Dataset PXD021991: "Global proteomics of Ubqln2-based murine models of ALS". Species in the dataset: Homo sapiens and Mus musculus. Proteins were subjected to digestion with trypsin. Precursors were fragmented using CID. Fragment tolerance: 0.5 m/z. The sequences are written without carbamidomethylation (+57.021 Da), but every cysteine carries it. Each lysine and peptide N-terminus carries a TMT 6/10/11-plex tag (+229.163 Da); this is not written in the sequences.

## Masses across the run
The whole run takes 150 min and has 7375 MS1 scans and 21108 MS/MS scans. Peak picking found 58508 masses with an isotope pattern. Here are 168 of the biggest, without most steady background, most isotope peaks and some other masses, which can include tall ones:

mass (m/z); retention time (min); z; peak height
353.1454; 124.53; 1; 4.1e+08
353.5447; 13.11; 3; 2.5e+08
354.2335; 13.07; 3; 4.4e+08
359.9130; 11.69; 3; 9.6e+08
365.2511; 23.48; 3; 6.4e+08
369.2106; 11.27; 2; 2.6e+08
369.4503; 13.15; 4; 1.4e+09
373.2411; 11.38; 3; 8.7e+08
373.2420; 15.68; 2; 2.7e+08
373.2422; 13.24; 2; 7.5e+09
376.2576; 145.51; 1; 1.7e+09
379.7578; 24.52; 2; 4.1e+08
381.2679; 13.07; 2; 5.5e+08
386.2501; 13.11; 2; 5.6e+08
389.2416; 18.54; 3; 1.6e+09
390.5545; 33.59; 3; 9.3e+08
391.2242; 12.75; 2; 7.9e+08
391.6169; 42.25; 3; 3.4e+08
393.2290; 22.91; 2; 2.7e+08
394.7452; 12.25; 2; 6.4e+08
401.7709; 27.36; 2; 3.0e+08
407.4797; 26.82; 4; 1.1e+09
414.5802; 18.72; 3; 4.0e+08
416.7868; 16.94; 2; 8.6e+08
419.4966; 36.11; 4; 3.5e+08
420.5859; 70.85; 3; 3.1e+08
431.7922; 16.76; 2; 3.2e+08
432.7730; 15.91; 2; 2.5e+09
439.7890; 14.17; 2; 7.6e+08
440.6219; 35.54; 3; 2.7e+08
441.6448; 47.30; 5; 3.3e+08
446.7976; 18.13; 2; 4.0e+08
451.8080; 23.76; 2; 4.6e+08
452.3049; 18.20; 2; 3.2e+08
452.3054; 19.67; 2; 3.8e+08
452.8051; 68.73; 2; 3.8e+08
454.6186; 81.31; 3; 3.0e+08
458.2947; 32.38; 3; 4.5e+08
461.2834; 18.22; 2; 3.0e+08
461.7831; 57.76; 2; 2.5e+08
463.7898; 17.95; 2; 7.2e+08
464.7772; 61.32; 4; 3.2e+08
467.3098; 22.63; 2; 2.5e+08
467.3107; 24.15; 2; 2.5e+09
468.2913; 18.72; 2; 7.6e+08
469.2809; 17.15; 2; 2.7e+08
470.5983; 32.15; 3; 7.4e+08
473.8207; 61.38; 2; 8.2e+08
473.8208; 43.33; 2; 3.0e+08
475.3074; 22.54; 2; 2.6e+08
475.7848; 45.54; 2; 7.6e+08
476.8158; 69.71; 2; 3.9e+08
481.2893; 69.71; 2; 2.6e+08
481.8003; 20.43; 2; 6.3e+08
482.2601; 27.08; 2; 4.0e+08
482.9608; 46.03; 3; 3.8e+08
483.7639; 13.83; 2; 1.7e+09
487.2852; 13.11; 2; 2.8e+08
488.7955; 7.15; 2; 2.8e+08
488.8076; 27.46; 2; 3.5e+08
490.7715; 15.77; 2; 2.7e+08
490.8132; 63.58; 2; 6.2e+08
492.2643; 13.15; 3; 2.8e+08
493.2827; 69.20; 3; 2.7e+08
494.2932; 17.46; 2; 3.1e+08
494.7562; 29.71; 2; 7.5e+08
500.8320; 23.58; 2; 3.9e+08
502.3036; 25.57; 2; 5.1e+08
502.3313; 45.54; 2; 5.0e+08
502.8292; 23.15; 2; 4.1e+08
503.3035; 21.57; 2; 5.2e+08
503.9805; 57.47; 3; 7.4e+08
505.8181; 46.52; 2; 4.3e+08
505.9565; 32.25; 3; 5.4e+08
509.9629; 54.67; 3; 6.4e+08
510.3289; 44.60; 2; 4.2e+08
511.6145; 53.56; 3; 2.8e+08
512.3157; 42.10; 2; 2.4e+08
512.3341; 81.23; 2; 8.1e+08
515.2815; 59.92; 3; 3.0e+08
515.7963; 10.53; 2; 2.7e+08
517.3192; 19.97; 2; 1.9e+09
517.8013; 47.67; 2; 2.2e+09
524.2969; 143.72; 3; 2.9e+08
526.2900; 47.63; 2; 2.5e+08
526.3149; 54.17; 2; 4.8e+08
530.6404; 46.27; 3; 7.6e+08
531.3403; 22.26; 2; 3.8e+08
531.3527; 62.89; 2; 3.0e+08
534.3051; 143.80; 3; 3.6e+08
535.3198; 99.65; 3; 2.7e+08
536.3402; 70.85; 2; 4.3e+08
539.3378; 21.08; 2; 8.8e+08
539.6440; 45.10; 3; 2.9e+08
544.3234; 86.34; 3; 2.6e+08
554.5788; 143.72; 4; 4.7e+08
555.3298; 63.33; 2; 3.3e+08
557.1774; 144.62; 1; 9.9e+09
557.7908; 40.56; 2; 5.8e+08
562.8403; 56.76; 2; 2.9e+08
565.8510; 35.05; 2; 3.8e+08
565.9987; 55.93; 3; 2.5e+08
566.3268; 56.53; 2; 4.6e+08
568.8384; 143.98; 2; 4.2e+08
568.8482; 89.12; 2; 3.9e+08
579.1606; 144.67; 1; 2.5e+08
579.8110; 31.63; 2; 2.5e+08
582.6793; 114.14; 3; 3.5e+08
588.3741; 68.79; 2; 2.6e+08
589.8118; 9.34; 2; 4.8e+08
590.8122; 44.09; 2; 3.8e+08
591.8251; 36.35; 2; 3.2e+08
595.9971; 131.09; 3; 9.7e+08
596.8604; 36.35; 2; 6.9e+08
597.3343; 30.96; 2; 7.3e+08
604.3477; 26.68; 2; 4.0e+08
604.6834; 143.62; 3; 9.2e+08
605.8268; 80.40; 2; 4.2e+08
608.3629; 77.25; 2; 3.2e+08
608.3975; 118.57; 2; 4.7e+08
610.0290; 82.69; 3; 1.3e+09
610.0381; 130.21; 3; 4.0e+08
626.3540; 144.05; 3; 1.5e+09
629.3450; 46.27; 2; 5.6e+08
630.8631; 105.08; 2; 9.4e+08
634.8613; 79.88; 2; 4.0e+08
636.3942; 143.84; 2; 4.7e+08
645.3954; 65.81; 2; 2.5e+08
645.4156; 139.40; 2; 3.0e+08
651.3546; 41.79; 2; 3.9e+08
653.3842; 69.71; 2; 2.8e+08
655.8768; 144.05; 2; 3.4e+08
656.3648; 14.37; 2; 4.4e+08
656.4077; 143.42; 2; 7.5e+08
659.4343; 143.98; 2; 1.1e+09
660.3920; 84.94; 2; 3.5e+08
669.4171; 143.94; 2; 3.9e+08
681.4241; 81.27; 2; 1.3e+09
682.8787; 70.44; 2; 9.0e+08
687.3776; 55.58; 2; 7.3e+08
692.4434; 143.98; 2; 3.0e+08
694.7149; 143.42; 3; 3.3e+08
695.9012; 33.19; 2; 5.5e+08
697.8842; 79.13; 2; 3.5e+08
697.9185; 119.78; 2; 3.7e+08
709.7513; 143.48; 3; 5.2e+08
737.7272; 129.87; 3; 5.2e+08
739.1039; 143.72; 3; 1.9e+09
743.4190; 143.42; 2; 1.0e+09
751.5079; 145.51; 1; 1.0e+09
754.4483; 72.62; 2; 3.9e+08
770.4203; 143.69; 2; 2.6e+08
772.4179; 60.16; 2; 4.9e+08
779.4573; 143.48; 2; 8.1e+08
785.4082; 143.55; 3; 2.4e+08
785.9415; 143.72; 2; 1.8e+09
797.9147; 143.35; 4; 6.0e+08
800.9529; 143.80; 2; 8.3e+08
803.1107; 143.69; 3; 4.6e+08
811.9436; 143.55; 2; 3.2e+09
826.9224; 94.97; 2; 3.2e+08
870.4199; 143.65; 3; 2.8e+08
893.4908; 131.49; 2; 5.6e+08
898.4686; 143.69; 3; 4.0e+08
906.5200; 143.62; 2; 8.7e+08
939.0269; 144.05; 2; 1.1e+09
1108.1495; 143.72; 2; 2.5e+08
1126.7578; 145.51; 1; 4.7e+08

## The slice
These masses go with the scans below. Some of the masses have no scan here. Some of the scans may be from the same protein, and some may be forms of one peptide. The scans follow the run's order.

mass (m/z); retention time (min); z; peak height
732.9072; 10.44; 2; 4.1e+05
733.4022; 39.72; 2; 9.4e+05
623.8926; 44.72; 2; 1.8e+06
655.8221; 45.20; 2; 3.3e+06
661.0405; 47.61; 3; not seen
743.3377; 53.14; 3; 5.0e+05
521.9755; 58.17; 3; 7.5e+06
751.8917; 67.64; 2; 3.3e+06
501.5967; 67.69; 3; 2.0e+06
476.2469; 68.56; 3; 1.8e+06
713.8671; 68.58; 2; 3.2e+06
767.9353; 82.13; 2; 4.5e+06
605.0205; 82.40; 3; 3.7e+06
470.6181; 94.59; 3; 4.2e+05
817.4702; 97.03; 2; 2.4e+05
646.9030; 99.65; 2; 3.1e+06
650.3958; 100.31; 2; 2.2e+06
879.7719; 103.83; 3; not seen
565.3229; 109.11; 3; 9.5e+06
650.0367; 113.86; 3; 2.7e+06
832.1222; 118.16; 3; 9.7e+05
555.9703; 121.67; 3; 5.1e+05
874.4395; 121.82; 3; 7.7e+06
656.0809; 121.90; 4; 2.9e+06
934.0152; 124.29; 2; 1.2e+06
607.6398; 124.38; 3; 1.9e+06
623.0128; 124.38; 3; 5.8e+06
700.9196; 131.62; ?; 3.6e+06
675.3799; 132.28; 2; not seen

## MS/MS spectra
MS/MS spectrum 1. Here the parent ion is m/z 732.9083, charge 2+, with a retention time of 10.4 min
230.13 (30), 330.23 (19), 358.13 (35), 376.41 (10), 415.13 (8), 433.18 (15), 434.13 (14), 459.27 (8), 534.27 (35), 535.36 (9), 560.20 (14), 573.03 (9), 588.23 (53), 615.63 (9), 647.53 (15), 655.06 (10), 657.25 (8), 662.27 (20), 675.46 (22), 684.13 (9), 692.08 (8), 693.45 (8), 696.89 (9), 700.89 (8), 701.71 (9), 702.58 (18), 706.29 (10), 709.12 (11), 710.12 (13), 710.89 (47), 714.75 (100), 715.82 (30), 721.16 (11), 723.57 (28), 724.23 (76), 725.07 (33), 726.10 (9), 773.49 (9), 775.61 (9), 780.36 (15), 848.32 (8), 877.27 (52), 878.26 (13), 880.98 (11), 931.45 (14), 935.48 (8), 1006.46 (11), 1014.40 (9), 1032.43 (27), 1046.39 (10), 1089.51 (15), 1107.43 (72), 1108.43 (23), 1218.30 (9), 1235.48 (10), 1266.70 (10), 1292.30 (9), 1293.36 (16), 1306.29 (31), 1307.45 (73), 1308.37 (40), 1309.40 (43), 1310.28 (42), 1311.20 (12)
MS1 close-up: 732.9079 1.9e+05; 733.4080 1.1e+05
Labelled peaks:
433.18	y2
534.27	y3
662.27	y4
877.27	y6
1006.46	y7
1107.43	y8
358.13	b1
459.27	b2
588.23	b3
931.45	b6
1032.43	b7
415.13	y2-H2O
657.25	b4-H2O
1014.40	b7-H2O
330.23	a1
560.20	a3
1089.51	b8 or y8-H2O
724.23	precursor-H2O++
535.36	y3 iso1
878.26	y6 iso1
1108.43	y8 iso1
Best candidate: QTESQQTGK (0.99)
Source protein: Terminal uridylyltransferase 4 (Tut4, B2RX14)

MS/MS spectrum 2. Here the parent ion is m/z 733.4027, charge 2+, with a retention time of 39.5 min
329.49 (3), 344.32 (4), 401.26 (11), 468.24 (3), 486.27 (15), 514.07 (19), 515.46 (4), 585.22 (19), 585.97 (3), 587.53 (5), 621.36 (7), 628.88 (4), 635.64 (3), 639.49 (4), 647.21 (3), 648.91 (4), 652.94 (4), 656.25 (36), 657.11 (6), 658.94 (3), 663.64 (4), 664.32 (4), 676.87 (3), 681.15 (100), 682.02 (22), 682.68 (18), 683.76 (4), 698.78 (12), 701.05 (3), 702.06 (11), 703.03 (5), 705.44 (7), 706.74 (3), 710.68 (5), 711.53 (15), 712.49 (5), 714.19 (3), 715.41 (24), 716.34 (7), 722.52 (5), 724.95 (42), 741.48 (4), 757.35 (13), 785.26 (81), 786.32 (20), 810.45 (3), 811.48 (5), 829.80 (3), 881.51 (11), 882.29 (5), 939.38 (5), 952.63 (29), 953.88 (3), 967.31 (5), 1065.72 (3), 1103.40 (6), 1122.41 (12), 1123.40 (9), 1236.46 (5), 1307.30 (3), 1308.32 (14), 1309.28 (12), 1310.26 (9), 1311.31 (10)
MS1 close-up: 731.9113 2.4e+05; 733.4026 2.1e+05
Labelled peaks:
681.15	y7
810.45	y8
881.51	y9
952.63	y10
1122.41	y12
401.26	b2
514.07	b3
585.22	b4
656.25	b5
785.26	b6
939.38	b8
664.32	y7-NH3
486.27	a3
757.35	a6
657.11	b5 iso1
682.02	y7 iso1
786.32	b6 iso1
1123.40	y12 iso1
Best candidate: NGLAAEPGPTGPR (0.99)
Source protein: Sphingosine-1-phosphate phosphatase 1 (Sgpp1, Q9JI99)

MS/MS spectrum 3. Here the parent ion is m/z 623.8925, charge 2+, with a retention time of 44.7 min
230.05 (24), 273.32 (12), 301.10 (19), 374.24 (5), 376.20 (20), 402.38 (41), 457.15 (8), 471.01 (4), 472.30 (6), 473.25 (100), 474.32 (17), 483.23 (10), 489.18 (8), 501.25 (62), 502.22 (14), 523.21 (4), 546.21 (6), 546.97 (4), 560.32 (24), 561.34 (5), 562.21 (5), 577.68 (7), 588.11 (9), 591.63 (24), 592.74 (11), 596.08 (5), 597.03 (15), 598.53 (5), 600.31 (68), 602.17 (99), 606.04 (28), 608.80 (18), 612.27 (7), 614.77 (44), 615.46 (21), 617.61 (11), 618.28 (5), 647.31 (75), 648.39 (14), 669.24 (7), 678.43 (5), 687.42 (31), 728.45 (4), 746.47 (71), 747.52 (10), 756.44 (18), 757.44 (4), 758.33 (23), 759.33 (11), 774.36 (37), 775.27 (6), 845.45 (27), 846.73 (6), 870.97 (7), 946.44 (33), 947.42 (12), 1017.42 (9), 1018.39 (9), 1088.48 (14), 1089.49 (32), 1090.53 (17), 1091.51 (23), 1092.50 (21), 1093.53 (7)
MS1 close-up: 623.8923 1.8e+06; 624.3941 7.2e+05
Labelled peaks:
376.20	y1
560.32	y3
647.31	y4
746.47	y5
845.45	y6
946.44	y7
301.10	b1
501.25	b3
600.31	b4
687.42	b5
774.36	b6
728.45	y5-H2O
483.23	b3-H2O
669.24	b5-H2O
756.44	b6-H2O
374.24	a2
473.25	y2 or a3
614.77	precursor-H2O++
502.22	b3 iso1
561.34	y3 iso1
648.39	y4 iso1
747.52	y5 iso1
757.44	b6-H2O iso1
775.27	b6 iso1
947.42	y7 iso1
Best candidate: ATVVSSPK (0.99)
Source protein: Zinc finger protein 638 (Znf638, Q61464)

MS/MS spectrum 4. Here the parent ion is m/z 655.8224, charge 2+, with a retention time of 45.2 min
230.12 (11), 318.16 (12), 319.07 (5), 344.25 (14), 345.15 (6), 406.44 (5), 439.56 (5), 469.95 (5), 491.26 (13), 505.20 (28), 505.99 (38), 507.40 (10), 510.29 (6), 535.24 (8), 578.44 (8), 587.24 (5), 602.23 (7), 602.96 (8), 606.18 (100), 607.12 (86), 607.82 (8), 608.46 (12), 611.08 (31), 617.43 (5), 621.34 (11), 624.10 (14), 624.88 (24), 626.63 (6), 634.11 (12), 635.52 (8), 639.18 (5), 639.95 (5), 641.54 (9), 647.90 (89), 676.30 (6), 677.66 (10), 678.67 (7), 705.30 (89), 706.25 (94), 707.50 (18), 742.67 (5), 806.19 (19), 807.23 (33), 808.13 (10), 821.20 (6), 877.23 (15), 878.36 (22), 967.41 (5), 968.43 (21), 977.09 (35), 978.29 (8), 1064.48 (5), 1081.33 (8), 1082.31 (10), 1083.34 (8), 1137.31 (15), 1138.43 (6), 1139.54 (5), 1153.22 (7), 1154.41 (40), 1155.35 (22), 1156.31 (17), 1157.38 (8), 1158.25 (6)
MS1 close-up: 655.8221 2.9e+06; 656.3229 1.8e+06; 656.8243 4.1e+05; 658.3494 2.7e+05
Labelled peaks:
505.20	y4
634.11	y5
705.30	y6
967.41	y8
344.25	b1
491.26	b2
606.18	b3
806.19	b5
877.23	b6
Best candidate: NFDAEAVCR (0.98)
Source protein: High affinity cAMP-specific and IBMX-insensitive 3',5'-cyclic phosphodiesterase 8B (Pde8b, E9Q4S1)

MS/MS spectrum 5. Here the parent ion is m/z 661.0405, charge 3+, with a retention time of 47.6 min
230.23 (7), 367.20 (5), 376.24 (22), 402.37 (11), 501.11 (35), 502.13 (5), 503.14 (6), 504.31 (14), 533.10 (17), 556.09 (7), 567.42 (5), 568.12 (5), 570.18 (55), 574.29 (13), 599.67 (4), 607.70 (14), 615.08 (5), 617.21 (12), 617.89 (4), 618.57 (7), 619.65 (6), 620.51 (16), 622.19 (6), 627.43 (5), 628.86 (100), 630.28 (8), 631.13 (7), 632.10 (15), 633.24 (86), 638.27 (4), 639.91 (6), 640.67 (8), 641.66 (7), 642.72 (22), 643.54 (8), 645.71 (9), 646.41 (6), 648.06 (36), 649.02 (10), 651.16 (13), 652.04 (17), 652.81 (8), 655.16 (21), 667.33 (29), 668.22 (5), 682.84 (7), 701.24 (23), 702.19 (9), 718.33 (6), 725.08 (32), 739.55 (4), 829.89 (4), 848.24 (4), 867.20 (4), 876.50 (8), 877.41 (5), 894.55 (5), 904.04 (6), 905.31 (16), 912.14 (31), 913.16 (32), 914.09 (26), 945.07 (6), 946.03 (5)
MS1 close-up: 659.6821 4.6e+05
Labelled peaks:
376.24	y1
504.31	y2
617.21	y3
718.33	y4
667.33	y7++
725.08	y8++
533.10	b3
648.06	b4
503.14	b5++
632.10	b7++
682.84	b8++
701.24	y4-NH3
655.16	precursor-H2O+++
649.02	b4 iso1
702.19	y4-NH3 iso1
Best candidate: STDDKEETIQK (0.90)
Source protein: DNA-directed RNA polymerase III subunit RPC7-like (Polr3gl, Q8R0C0)

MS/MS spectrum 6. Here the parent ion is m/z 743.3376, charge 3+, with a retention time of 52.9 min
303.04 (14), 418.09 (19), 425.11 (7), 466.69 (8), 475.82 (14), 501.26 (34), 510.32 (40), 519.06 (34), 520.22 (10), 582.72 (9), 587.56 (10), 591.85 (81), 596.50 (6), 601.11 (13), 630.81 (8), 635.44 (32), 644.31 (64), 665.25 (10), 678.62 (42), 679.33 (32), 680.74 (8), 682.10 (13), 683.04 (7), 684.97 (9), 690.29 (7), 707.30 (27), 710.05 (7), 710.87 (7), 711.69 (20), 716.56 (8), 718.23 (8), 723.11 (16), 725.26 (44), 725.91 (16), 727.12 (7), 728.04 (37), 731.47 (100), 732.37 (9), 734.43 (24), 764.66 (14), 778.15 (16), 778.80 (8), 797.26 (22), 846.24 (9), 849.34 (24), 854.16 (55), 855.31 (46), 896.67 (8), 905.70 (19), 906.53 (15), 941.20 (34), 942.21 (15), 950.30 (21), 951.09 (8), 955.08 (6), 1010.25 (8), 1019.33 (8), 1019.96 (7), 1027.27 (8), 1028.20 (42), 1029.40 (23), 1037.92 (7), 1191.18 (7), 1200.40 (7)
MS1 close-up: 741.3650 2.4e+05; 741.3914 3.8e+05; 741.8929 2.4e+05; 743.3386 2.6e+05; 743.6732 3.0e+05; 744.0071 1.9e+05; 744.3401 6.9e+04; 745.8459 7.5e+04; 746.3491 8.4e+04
Labelled peaks:
303.04	y2
418.09	y3
519.06	y4
682.10	y5
797.26	y6
854.16	y7
941.20	y8
1028.20	y9
1191.18	y10
690.29	y12++
725.91	y13++
778.15	b5
849.34	b6
425.11	b6++
950.30	b7
1200.40	b9
601.11	b9++
644.31	b10++
905.70	b15++
1027.27	b17++
1010.25	y9-H2O
630.81	y11-H2O++
1019.33	b8-H2O
591.85	b9-H2O++
678.62	b11-H2O++
707.30	b12-H2O++
764.66	b13-H2O++
846.24	b14-H2O++
716.56	b12++ or y13-H2O++
520.22	y4 iso1
683.04	y5 iso1
942.21	y8 iso1
Best candidate: CSSTLATSYSSGDYTDQR (0.99)
Source protein: Neuroendocrine convertase 1 (Pcsk1, P63239)

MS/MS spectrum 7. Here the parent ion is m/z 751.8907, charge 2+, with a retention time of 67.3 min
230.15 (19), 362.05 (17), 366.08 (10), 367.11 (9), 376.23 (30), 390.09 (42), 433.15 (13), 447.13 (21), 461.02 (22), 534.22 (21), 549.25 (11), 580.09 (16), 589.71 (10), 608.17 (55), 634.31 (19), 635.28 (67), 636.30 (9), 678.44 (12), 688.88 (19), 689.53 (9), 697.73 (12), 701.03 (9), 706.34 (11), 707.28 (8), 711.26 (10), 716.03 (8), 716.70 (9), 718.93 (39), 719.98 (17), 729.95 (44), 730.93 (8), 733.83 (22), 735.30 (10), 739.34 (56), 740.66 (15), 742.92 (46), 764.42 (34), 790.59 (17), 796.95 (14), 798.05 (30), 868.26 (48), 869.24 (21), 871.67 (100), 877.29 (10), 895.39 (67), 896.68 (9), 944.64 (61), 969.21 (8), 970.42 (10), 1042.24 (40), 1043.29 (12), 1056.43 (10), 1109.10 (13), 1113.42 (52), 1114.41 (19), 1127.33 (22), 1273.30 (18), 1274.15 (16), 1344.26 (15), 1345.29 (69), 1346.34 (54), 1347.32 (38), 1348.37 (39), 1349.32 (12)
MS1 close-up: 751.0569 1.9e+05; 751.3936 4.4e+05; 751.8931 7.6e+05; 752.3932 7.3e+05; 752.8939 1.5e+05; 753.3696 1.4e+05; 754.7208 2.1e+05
Labelled peaks:
376.23	y1
447.13	y2
534.22	y3
635.28	y4
764.42	y5
895.39	y6
1042.24	y7
1113.42	y8
390.09	b1
461.02	b2
608.17	b3
739.34	b4
868.26	b5
969.21	b6
1056.43	b7
1127.33	b8
362.05	a1
433.15	a2
580.09	a3
711.26	a4
742.92	precursor-H2O++
636.30	y4 iso1
869.24	b5 iso1
1043.29	y7 iso1
1114.41	y8 iso1
Best candidate: CAFMETSAK (0.99)
Source protein: GTP-binding protein Di-Ras2 (Diras2, Q5PR73) (or a close relative)

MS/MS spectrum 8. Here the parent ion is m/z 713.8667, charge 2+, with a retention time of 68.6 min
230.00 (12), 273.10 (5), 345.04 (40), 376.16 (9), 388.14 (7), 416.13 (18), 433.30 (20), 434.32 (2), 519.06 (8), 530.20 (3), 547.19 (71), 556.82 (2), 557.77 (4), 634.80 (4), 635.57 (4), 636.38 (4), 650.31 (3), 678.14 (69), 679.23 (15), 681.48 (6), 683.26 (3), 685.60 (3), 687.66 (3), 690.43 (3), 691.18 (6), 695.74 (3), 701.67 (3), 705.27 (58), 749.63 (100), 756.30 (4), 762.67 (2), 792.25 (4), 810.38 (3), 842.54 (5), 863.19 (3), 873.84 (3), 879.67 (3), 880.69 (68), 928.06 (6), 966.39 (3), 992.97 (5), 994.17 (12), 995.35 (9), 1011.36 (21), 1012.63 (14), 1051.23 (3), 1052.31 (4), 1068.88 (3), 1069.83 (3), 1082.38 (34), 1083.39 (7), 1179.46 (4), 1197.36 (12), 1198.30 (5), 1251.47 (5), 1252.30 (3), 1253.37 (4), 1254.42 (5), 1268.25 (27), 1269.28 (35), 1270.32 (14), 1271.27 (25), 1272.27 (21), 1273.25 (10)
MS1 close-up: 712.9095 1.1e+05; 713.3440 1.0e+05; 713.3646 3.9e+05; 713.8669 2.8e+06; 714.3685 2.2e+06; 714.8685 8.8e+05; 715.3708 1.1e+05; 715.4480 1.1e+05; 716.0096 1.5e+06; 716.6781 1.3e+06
Labelled peaks:
376.16	y1
433.30	y2
749.63	y5
880.69	y6
1011.36	y7
1082.38	y8
345.04	b1
416.13	b2
994.17	b7
1051.23	b8
388.14	a2
519.06	a3
650.31	a4
966.39	a7
547.19	y3 or b3
678.14	y4 or b4
434.32	y2 iso1
995.35	b7 iso1
1083.39	y8 iso1
Best candidate: DAMMAMNGK (0.99)
Source protein: Cold-inducible RNA-binding protein (Cirbp, P60824)

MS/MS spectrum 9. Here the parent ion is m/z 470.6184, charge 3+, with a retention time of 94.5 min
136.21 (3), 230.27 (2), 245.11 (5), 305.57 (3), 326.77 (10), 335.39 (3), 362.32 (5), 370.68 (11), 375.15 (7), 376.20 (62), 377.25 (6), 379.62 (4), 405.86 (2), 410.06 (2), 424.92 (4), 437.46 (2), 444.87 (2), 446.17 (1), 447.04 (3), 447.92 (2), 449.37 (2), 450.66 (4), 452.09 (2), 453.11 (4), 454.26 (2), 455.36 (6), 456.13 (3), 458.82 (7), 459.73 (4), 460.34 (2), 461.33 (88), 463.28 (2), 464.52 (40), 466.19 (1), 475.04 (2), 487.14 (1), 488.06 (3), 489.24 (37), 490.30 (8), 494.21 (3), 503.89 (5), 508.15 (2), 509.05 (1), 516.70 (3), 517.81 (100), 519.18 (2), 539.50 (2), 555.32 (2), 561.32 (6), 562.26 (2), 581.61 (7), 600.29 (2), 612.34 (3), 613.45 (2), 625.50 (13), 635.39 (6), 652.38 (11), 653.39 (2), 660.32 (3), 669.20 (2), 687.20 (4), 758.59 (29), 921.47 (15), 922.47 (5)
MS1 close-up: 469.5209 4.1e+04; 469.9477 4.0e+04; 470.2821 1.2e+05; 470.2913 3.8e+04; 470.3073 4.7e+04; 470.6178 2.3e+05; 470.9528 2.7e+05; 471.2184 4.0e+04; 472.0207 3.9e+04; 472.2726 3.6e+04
Labelled peaks:
376.20	y1
489.24	y2
652.38	y3
326.77	y3++
362.32	y4++
405.86	y5++
687.20	b4
758.59	b5
379.62	b5++
921.47	b6
461.33	b6++
517.81	b7++
635.39	y3-NH3
370.68	b5-H2O++
464.52	precursor-H2O+++
136.21	imm(Y)
377.25	y1 iso1
490.30	y2 iso1
653.39	y3 iso1
922.47	b6 iso1
Best candidate: QELSAYIK (0.99)
Source protein: Tetratricopeptide repeat protein 39C (Ttc39c, Q8VE09)

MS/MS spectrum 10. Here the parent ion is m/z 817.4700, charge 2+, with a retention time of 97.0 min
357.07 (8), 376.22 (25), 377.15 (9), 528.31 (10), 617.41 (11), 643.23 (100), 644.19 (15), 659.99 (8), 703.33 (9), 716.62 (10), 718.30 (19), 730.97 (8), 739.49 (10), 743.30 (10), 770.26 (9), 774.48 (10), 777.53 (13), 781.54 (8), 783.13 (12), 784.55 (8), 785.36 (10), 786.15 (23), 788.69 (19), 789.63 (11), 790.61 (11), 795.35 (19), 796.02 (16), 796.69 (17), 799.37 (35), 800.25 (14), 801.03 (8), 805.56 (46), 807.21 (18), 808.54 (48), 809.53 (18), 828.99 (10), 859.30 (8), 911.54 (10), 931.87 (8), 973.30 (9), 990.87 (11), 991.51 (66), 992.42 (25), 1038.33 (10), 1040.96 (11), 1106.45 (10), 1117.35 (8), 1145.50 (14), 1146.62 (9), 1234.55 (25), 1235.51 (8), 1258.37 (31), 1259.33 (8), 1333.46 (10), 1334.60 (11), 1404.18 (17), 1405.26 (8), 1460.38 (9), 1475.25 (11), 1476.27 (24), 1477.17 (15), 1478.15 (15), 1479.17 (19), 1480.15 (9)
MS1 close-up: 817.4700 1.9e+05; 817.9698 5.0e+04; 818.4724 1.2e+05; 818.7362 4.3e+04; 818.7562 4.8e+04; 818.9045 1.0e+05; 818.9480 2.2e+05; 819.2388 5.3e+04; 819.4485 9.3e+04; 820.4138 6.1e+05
Labelled peaks:
376.22	y1
617.41	y3
718.30	y4
805.56	y5
991.51	y6
1106.45	y7
1234.55	y8
528.31	b3
643.23	b4
1145.50	b8
808.54	precursor-H2O++
377.15	y1 iso1
644.19	b4 iso1
992.42	y6 iso1
1146.62	b8 iso1
1235.51	y8 iso1
Best candidate: AVQDWSTQIK (0.99)
Source protein: Ras-related protein Rab-3C (Rab3c, P62823) (or a close relative)

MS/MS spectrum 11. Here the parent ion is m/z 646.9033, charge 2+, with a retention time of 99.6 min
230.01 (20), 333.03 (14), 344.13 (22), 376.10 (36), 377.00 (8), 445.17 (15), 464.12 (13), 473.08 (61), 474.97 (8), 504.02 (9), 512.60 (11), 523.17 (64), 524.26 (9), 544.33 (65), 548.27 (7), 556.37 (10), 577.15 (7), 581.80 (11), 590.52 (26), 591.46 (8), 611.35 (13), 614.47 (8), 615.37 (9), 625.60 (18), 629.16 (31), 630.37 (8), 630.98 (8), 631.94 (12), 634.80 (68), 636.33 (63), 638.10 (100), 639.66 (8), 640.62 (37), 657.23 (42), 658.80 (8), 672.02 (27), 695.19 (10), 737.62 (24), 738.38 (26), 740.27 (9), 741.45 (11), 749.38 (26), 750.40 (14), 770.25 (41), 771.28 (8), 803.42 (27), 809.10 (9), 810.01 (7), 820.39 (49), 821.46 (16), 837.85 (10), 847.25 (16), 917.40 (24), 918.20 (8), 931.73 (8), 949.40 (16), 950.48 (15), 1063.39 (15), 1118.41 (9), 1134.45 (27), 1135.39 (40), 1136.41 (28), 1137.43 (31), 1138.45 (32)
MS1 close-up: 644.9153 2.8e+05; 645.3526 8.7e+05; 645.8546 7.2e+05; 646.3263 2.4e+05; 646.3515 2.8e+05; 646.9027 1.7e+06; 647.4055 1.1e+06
Labelled peaks:
376.10	y1
523.17	y2
636.33	y3
749.38	y4
820.39	y5
949.40	y6
344.13	b1
473.08	b2
544.33	b3
657.23	b4
770.25	b5
917.40	b6
803.42	y5-NH3
445.17	a2
638.10	precursor-H2O++
377.00	y1 iso1
524.26	y2 iso1
750.40	y4 iso1
771.28	b5 iso1
821.46	y5 iso1
Best candidate: NEAIIFK (0.99)
Source protein: Zinc finger protein 638 (Znf638, Q61464)

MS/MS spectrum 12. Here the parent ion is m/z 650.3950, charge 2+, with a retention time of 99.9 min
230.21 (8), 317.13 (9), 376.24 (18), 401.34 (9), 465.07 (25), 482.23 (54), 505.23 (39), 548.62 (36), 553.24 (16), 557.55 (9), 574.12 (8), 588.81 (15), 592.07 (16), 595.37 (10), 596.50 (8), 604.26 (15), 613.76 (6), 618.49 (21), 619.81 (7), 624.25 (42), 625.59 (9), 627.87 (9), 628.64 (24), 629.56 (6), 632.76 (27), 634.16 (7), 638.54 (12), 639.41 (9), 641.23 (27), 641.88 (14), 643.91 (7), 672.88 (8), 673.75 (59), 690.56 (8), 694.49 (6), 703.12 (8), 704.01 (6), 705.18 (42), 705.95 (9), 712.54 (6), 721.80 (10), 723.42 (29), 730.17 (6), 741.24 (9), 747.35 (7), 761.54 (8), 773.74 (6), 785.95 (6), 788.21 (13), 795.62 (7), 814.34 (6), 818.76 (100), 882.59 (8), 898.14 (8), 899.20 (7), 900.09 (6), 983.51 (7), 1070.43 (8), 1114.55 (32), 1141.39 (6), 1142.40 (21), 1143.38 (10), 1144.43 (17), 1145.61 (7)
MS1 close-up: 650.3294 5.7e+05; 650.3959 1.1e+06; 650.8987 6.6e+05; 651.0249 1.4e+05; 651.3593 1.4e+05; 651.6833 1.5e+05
Labelled peaks:
482.23	y4
595.37	y5
795.62	y7
882.59	y8
983.51	y9
317.13	b1
505.23	b3
592.07	b4
705.18	b5
574.12	b4-H2O
641.23	precursor-H2O++
Best candidate: STSSLIPPIR (0.99)
Source protein: Isoform 2 of Calcium-activated potassium channel subunit alpha-1 (Kcnma1, Q08460-2) (or a close relative)

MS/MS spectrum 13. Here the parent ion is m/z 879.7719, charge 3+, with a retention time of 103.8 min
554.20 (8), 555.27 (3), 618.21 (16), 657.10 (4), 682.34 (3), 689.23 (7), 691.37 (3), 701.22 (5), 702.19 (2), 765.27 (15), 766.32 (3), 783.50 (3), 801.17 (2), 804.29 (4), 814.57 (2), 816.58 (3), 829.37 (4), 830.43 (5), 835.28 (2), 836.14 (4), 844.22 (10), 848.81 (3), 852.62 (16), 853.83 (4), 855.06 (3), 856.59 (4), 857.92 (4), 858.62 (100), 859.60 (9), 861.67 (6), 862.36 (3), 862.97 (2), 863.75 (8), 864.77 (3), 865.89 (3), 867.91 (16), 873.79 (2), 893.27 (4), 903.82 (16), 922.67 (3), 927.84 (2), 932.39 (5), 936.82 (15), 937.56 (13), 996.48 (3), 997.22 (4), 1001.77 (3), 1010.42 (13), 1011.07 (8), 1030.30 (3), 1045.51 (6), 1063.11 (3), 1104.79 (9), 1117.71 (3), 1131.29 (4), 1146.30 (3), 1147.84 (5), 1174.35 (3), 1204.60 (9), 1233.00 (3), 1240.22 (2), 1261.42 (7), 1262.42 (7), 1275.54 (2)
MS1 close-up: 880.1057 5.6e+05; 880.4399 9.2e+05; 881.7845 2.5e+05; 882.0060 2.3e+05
Labelled peaks:
618.21	y5
765.27	y6
893.27	y7
1275.54	y11
1104.79	y19++
691.37	b4
932.39	b6
1045.51	b7
936.82	b15++
1010.42	b16++
844.22	y15-H2O++
766.32	y6 iso1
Best candidate: SICTLQITDTTGSHQFPAM[Oxidation]QR (0.99)
Source protein: GTP-binding protein Di-Ras2 (Diras2, Q5PR73)

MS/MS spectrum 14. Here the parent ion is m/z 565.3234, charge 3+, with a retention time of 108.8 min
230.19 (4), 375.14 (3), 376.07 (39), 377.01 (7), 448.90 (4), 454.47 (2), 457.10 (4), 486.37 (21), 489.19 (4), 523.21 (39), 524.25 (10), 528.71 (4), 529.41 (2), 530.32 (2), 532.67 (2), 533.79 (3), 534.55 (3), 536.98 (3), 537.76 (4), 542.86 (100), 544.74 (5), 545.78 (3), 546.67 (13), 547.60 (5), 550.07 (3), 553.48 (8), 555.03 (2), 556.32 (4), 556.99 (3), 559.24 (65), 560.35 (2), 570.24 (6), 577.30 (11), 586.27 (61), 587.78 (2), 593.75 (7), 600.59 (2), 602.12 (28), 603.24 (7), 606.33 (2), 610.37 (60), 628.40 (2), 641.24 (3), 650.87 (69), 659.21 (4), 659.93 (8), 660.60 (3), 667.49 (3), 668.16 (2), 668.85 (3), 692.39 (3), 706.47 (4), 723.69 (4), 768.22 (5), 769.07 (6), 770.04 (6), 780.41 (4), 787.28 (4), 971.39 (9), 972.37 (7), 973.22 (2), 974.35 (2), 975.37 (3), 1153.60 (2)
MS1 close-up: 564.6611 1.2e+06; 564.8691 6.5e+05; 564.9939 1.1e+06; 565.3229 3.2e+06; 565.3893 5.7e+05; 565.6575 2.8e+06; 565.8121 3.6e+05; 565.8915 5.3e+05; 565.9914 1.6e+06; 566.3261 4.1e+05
Labelled peaks:
376.07	y1
523.21	y2
610.37	y3
780.41	y5
546.67	y8++
489.19	b3
602.12	b4
971.39	b8
486.37	b8++
542.86	b9++
586.27	b10++
577.30	b10-H2O++
650.87	b11-H2O++
559.24	precursor-H2O+++
377.01	y1 iso1
524.25	y2 iso1
Best candidate: DSGLPSQGLSFK (0.99)
Source protein: Disks large homolog 2 (Dlg2, Q91XM9)

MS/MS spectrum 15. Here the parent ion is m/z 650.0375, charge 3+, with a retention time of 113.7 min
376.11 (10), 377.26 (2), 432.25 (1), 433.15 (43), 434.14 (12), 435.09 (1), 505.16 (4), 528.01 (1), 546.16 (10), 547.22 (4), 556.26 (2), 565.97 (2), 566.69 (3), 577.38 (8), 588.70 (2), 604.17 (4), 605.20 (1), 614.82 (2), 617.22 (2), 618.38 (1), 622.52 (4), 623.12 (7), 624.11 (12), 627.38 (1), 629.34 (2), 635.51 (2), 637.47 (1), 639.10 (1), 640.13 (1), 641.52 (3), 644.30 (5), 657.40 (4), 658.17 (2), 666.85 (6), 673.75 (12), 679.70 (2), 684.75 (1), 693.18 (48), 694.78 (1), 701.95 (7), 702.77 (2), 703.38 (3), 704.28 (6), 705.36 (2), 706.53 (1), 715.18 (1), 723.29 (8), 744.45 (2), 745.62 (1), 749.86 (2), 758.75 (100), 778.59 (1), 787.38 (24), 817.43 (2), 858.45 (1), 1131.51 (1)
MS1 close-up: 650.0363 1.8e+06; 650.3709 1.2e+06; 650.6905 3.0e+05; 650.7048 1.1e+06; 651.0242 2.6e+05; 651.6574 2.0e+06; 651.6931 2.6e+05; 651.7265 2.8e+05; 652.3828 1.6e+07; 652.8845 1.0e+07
Labelled peaks:
376.11	y1
433.15	y2
704.28	y5
701.95	b11++
758.75	b12++
787.38	b13++
657.40	b10-H2O++
693.18	b11-H2O++
546.16	y3 or y8++
377.26	y1 iso1
434.14	y2 iso1
705.36	y5 iso1
Best candidate: NVIATENCISAIGK (0.99)
Source protein: Ran-binding protein 6 (Ranbp6, Q8BIV3)

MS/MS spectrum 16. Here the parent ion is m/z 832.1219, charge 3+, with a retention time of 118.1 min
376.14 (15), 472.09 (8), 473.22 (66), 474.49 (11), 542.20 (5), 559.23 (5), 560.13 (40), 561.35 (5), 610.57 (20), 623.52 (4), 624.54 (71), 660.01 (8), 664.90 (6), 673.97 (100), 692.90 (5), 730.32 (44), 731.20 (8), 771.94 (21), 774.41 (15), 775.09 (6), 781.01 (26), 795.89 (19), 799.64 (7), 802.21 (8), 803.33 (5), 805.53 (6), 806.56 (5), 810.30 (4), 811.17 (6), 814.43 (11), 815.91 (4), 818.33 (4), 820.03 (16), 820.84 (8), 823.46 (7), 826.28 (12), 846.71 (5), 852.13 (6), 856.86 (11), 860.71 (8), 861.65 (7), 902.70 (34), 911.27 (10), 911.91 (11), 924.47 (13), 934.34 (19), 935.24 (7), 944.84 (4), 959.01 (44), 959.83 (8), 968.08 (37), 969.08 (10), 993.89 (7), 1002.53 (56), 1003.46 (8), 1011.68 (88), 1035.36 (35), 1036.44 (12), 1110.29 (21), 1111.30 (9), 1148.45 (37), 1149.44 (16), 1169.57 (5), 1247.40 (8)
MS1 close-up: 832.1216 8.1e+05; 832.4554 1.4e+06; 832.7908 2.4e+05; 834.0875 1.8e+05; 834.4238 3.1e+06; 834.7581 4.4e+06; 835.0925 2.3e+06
Labelled peaks:
376.14	y1
473.22	y2
560.13	y3
774.41	y5
934.34	y6
1035.36	y7
1148.45	y8
692.90	y10++
472.09	b2
811.17	b5
924.47	b6
1110.29	b8
673.97	b10++
730.32	b11++
781.01	b12++
860.71	b13++
911.91	b14++
968.08	b15++
542.20	y3-H2O
771.94	b12-H2O++
959.01	b15-H2O++
1002.53	b16-H2O++
624.54	y9++ or b9++
1011.68	b16++ or y16++
1247.40	b9 or y9
826.28	precursor-H2O+++
935.24	y6 iso1
1036.44	y7 iso1
1111.30	b8 iso1
1149.44	y8 iso1
Best candidate: QNPQNIGEHVLTCTLSPK (0.99)
Source protein: Zinc finger protein 638 (Znf638, Q61464)

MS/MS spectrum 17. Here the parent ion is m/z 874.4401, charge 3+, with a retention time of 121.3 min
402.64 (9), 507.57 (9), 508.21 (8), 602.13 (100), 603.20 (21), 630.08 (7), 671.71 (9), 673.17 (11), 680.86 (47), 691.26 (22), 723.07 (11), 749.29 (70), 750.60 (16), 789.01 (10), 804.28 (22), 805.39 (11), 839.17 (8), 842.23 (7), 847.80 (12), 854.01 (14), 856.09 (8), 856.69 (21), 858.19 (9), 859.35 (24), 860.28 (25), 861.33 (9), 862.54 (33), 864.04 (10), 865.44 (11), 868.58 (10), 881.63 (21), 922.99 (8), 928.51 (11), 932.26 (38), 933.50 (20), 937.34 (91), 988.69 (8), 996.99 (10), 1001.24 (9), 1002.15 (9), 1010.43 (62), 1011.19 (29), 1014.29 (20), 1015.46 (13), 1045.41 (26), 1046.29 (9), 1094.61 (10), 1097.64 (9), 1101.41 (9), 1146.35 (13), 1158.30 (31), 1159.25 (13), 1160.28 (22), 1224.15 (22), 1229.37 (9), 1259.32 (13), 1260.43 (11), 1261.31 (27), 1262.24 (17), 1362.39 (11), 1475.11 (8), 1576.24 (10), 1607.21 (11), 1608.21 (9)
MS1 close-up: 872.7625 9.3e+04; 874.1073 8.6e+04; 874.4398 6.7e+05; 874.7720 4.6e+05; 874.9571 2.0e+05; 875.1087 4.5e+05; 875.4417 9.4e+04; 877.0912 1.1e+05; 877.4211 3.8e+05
Compared with scan 13, the neutral mass is about 16.00 Da lighter. Recurring here: scan 13's b4, b6, b7 and b16++. Shifted by that mass: that scan's y5 to 602.13, y6 to 749.29, y11 to 1259.32.
Labelled peaks:
602.13	y5
749.29	y6
1014.29	y8
507.57	y8++
1101.41	y9
1158.30	y10
1259.32	y11
630.08	y11++
680.86	y12++
789.01	y14++
691.26	b4
932.26	b6
1045.41	b7
1146.35	b8
1261.31	b9
1362.39	b10
937.34	b15++
1010.43	b16++
1094.61	b18++
1160.28	b19++
1224.15	b20++
859.35	y7-H2O
860.28	y7-NH3
804.28	b5 or b13++
868.58	precursor-H2O+++
603.20	y5 iso1
861.33	y7-NH3 iso1
1015.46	y8 iso1
1046.29	b7 iso1
1159.25	y10 iso1
1260.43	y11 iso1
1262.24	b9 iso1
Best candidate: SICTLQITDTTGSHQFPAMQR (0.99)
Source protein: GTP-binding protein Di-Ras2 (Diras2, Q5PR73)

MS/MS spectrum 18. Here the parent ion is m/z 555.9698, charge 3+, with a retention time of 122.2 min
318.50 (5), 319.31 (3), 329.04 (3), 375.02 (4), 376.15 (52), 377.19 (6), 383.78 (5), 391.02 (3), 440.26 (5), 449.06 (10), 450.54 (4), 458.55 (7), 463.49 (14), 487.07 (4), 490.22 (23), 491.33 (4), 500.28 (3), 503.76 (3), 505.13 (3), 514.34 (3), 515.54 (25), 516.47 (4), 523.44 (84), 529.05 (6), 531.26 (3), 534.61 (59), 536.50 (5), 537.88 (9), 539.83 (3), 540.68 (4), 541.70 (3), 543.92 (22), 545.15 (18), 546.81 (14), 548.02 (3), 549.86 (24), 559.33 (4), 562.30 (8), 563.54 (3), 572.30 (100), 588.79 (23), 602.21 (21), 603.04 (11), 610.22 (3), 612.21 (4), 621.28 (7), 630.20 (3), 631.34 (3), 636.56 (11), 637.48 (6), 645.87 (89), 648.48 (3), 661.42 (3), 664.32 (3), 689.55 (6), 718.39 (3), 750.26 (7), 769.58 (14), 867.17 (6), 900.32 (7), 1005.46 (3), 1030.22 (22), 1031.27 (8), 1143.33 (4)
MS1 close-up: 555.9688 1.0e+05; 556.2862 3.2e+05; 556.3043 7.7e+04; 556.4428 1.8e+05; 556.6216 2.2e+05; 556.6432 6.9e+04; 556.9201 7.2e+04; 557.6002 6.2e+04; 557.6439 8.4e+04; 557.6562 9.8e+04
Labelled peaks:
376.15	y1
490.22	y2
449.06	y5++
559.33	b3
769.58	b5
900.32	b6
515.54	b7++
588.79	b8++
645.87	b9++
531.26	a3
549.86	precursor-H2O+++
377.19	y1 iso1
491.33	y2 iso1
Best candidate: SLEPLMEM[Oxidation]NK (0.55); alternatively SLEPLM[Oxidation]EMNK (0.45)
Same sequence; the site is what is uncertain.
Source protein: Disks large homolog 2 (Dlg2, Q91XM9)

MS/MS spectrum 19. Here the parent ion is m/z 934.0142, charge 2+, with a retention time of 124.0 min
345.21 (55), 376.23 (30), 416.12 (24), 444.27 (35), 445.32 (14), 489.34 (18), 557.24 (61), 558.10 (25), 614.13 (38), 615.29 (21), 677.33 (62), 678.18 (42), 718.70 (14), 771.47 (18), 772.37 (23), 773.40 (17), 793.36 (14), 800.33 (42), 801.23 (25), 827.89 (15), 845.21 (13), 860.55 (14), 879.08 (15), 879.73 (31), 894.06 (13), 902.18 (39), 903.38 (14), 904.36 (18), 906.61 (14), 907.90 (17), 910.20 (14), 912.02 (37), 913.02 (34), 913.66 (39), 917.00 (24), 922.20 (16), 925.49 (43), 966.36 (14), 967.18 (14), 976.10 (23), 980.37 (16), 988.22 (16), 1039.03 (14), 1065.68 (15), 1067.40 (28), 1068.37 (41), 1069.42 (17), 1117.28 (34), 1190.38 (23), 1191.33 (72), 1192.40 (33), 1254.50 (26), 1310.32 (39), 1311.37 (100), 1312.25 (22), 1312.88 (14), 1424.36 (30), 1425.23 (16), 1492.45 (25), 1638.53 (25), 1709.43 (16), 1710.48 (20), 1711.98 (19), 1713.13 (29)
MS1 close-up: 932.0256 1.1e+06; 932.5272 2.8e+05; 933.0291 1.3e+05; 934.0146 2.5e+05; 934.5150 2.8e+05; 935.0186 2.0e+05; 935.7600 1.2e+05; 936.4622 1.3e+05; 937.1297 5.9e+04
Labelled peaks:
376.23	y1
489.34	y2
677.33	y4
879.73	y6
966.36	y7
1067.40	y8
1310.32	y10
345.21	b1
444.27	b2
557.24	b3
614.13	b4
800.33	b5
988.22	b7
1190.38	b9
416.12	a2
772.37	a5
445.32	b2 iso1
558.10	b3 iso1
801.23	b5 iso1
Best candidate: DVIGWTSSDTSLK (0.99)
Source protein: Signal-induced proliferation-associated 1-like protein 1 (Sipa1l1, Q8C0T5)

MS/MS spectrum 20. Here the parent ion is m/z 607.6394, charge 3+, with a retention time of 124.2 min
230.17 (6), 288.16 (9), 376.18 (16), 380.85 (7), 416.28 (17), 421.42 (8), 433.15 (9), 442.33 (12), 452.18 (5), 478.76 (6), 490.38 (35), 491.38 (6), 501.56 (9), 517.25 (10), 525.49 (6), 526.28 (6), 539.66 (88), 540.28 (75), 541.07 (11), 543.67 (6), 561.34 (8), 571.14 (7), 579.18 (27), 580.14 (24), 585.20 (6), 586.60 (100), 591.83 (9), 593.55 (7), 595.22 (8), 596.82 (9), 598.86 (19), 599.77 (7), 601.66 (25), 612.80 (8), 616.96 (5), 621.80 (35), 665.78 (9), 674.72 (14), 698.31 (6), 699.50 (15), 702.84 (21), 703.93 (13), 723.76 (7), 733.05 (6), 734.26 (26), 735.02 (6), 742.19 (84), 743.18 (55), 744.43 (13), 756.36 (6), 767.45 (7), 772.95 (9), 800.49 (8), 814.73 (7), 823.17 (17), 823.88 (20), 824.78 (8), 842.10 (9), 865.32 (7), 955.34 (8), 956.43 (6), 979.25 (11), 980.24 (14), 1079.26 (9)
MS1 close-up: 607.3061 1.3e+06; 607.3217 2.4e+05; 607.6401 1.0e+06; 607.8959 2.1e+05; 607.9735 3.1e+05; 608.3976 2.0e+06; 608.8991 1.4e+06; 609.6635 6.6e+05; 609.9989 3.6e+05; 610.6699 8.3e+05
Labelled peaks:
288.16	y2
416.28	y3
579.18	y4
742.19	y5
421.42	y6++
955.34	y7
543.67	y8++
674.72	y10++
734.26	b4
865.32	b5
979.25	b6
490.38	b6++
539.66	b7++
702.84	b9++
823.17	b11++
665.78	y10-H2O++
956.43	y7 iso1
Best candidate: NQDFMNVYYQIR selected as M+1 (0.95)
Source protein: Exocyst complex component 7 (Exoc7, O35250)

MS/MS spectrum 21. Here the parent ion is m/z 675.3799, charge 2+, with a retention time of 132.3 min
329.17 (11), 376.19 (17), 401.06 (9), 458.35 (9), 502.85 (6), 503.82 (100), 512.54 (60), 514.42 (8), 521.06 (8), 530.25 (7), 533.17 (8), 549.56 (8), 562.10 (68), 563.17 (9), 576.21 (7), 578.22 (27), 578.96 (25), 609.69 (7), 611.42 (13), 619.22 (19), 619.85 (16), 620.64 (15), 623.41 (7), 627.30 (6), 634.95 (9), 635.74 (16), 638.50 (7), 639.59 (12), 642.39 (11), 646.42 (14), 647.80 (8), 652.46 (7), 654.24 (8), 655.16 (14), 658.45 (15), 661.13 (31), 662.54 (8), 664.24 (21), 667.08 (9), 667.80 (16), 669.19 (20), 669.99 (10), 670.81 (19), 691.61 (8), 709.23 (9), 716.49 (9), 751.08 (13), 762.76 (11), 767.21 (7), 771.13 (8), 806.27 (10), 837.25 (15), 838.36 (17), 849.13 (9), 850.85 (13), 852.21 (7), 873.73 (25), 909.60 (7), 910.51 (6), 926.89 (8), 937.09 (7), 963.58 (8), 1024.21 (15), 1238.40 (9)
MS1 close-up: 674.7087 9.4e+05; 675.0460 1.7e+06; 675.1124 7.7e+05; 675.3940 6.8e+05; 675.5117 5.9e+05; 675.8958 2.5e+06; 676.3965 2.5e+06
Labelled peaks: nothing assigned
Best candidate: no peptide assigned

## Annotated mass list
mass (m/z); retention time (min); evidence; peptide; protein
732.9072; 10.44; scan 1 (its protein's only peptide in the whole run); QTESQQTGK; Tut4 (rests on one peptide)
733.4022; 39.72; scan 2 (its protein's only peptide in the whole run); NGLAAEPGPTGPR; Sgpp1 (rests on one peptide)
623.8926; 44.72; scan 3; ATVVSSPK; Znf638
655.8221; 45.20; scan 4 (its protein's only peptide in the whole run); NFDAEAVCR; Pde8b (rests on one peptide)
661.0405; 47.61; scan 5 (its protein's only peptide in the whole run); STDDKEETIQK; Polr3gl (rests on one peptide)
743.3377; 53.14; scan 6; CSSTLATSYSSGDYTDQR; Pcsk1
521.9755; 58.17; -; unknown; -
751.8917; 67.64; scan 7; CAFMETSAK; Diras2 (or a close relative)
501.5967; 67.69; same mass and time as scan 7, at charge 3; CAFMETSAK; Diras2 (or a close relative)
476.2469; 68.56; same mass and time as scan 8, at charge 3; DAMMAMNGK; Cirbp
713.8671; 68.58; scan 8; DAMMAMNGK; Cirbp
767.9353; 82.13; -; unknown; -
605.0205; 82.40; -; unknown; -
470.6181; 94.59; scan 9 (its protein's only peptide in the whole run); QELSAYIK; Ttc39c (rests on one peptide)
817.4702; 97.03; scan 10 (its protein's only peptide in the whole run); AVQDWSTQIK; Rab3c (or a close relative) (rests on one peptide)
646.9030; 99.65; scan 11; NEAIIFK; Znf638
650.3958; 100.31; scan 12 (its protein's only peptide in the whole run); STSSLIPPIR; Kcnma1 (or a close relative) (rests on one peptide)
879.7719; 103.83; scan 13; SICTLQITDTTGSHQFPAM[Oxidation]QR; Diras2
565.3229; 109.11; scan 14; DSGLPSQGLSFK; Dlg2
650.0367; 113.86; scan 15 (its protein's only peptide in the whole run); NVIATENCISAIGK; Ranbp6 (rests on one peptide)
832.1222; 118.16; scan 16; QNPQNIGEHVLTCTLSPK; Znf638
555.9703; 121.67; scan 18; SLEPLMEM[Oxidation]NK (site uncertain); Dlg2
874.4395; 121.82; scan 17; SICTLQITDTTGSHQFPAMQR; Diras2
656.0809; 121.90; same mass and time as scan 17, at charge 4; SICTLQITDTTGSHQFPAMQR; Diras2
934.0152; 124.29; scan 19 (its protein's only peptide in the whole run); DVIGWTSSDTSLK; Sipa1l1 (rests on one peptide)
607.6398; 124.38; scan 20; NQDFMNVYYQIR selected as M+1; Exoc7
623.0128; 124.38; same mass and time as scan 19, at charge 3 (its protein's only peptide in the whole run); DVIGWTSSDTSLK; Sipa1l1 (rests on one peptide)
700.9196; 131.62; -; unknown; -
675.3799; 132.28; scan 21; unknown; -

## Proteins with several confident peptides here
- Scans 3, 11 and 16: 3 peptides of Zinc finger protein 638 (Znf638, Q61464). These scans cover residues 1062-1079, 1332-1338 and 1395-1402 of its 1960 residues.
- Scans 7, 13 and 17: 2 peptides of GTP-binding protein Di-Ras2 (Diras2, Q5PR73). These scans cover residues 53-73 and 145-153 of its 199 residues. 1 of the peptides could also come from a close relative.
- Scans 14 and 18: 2 peptides of Disks large homolog 2 (Dlg2, Q91XM9). These scans cover residues 552-563 and 782-791 of its 852 residues.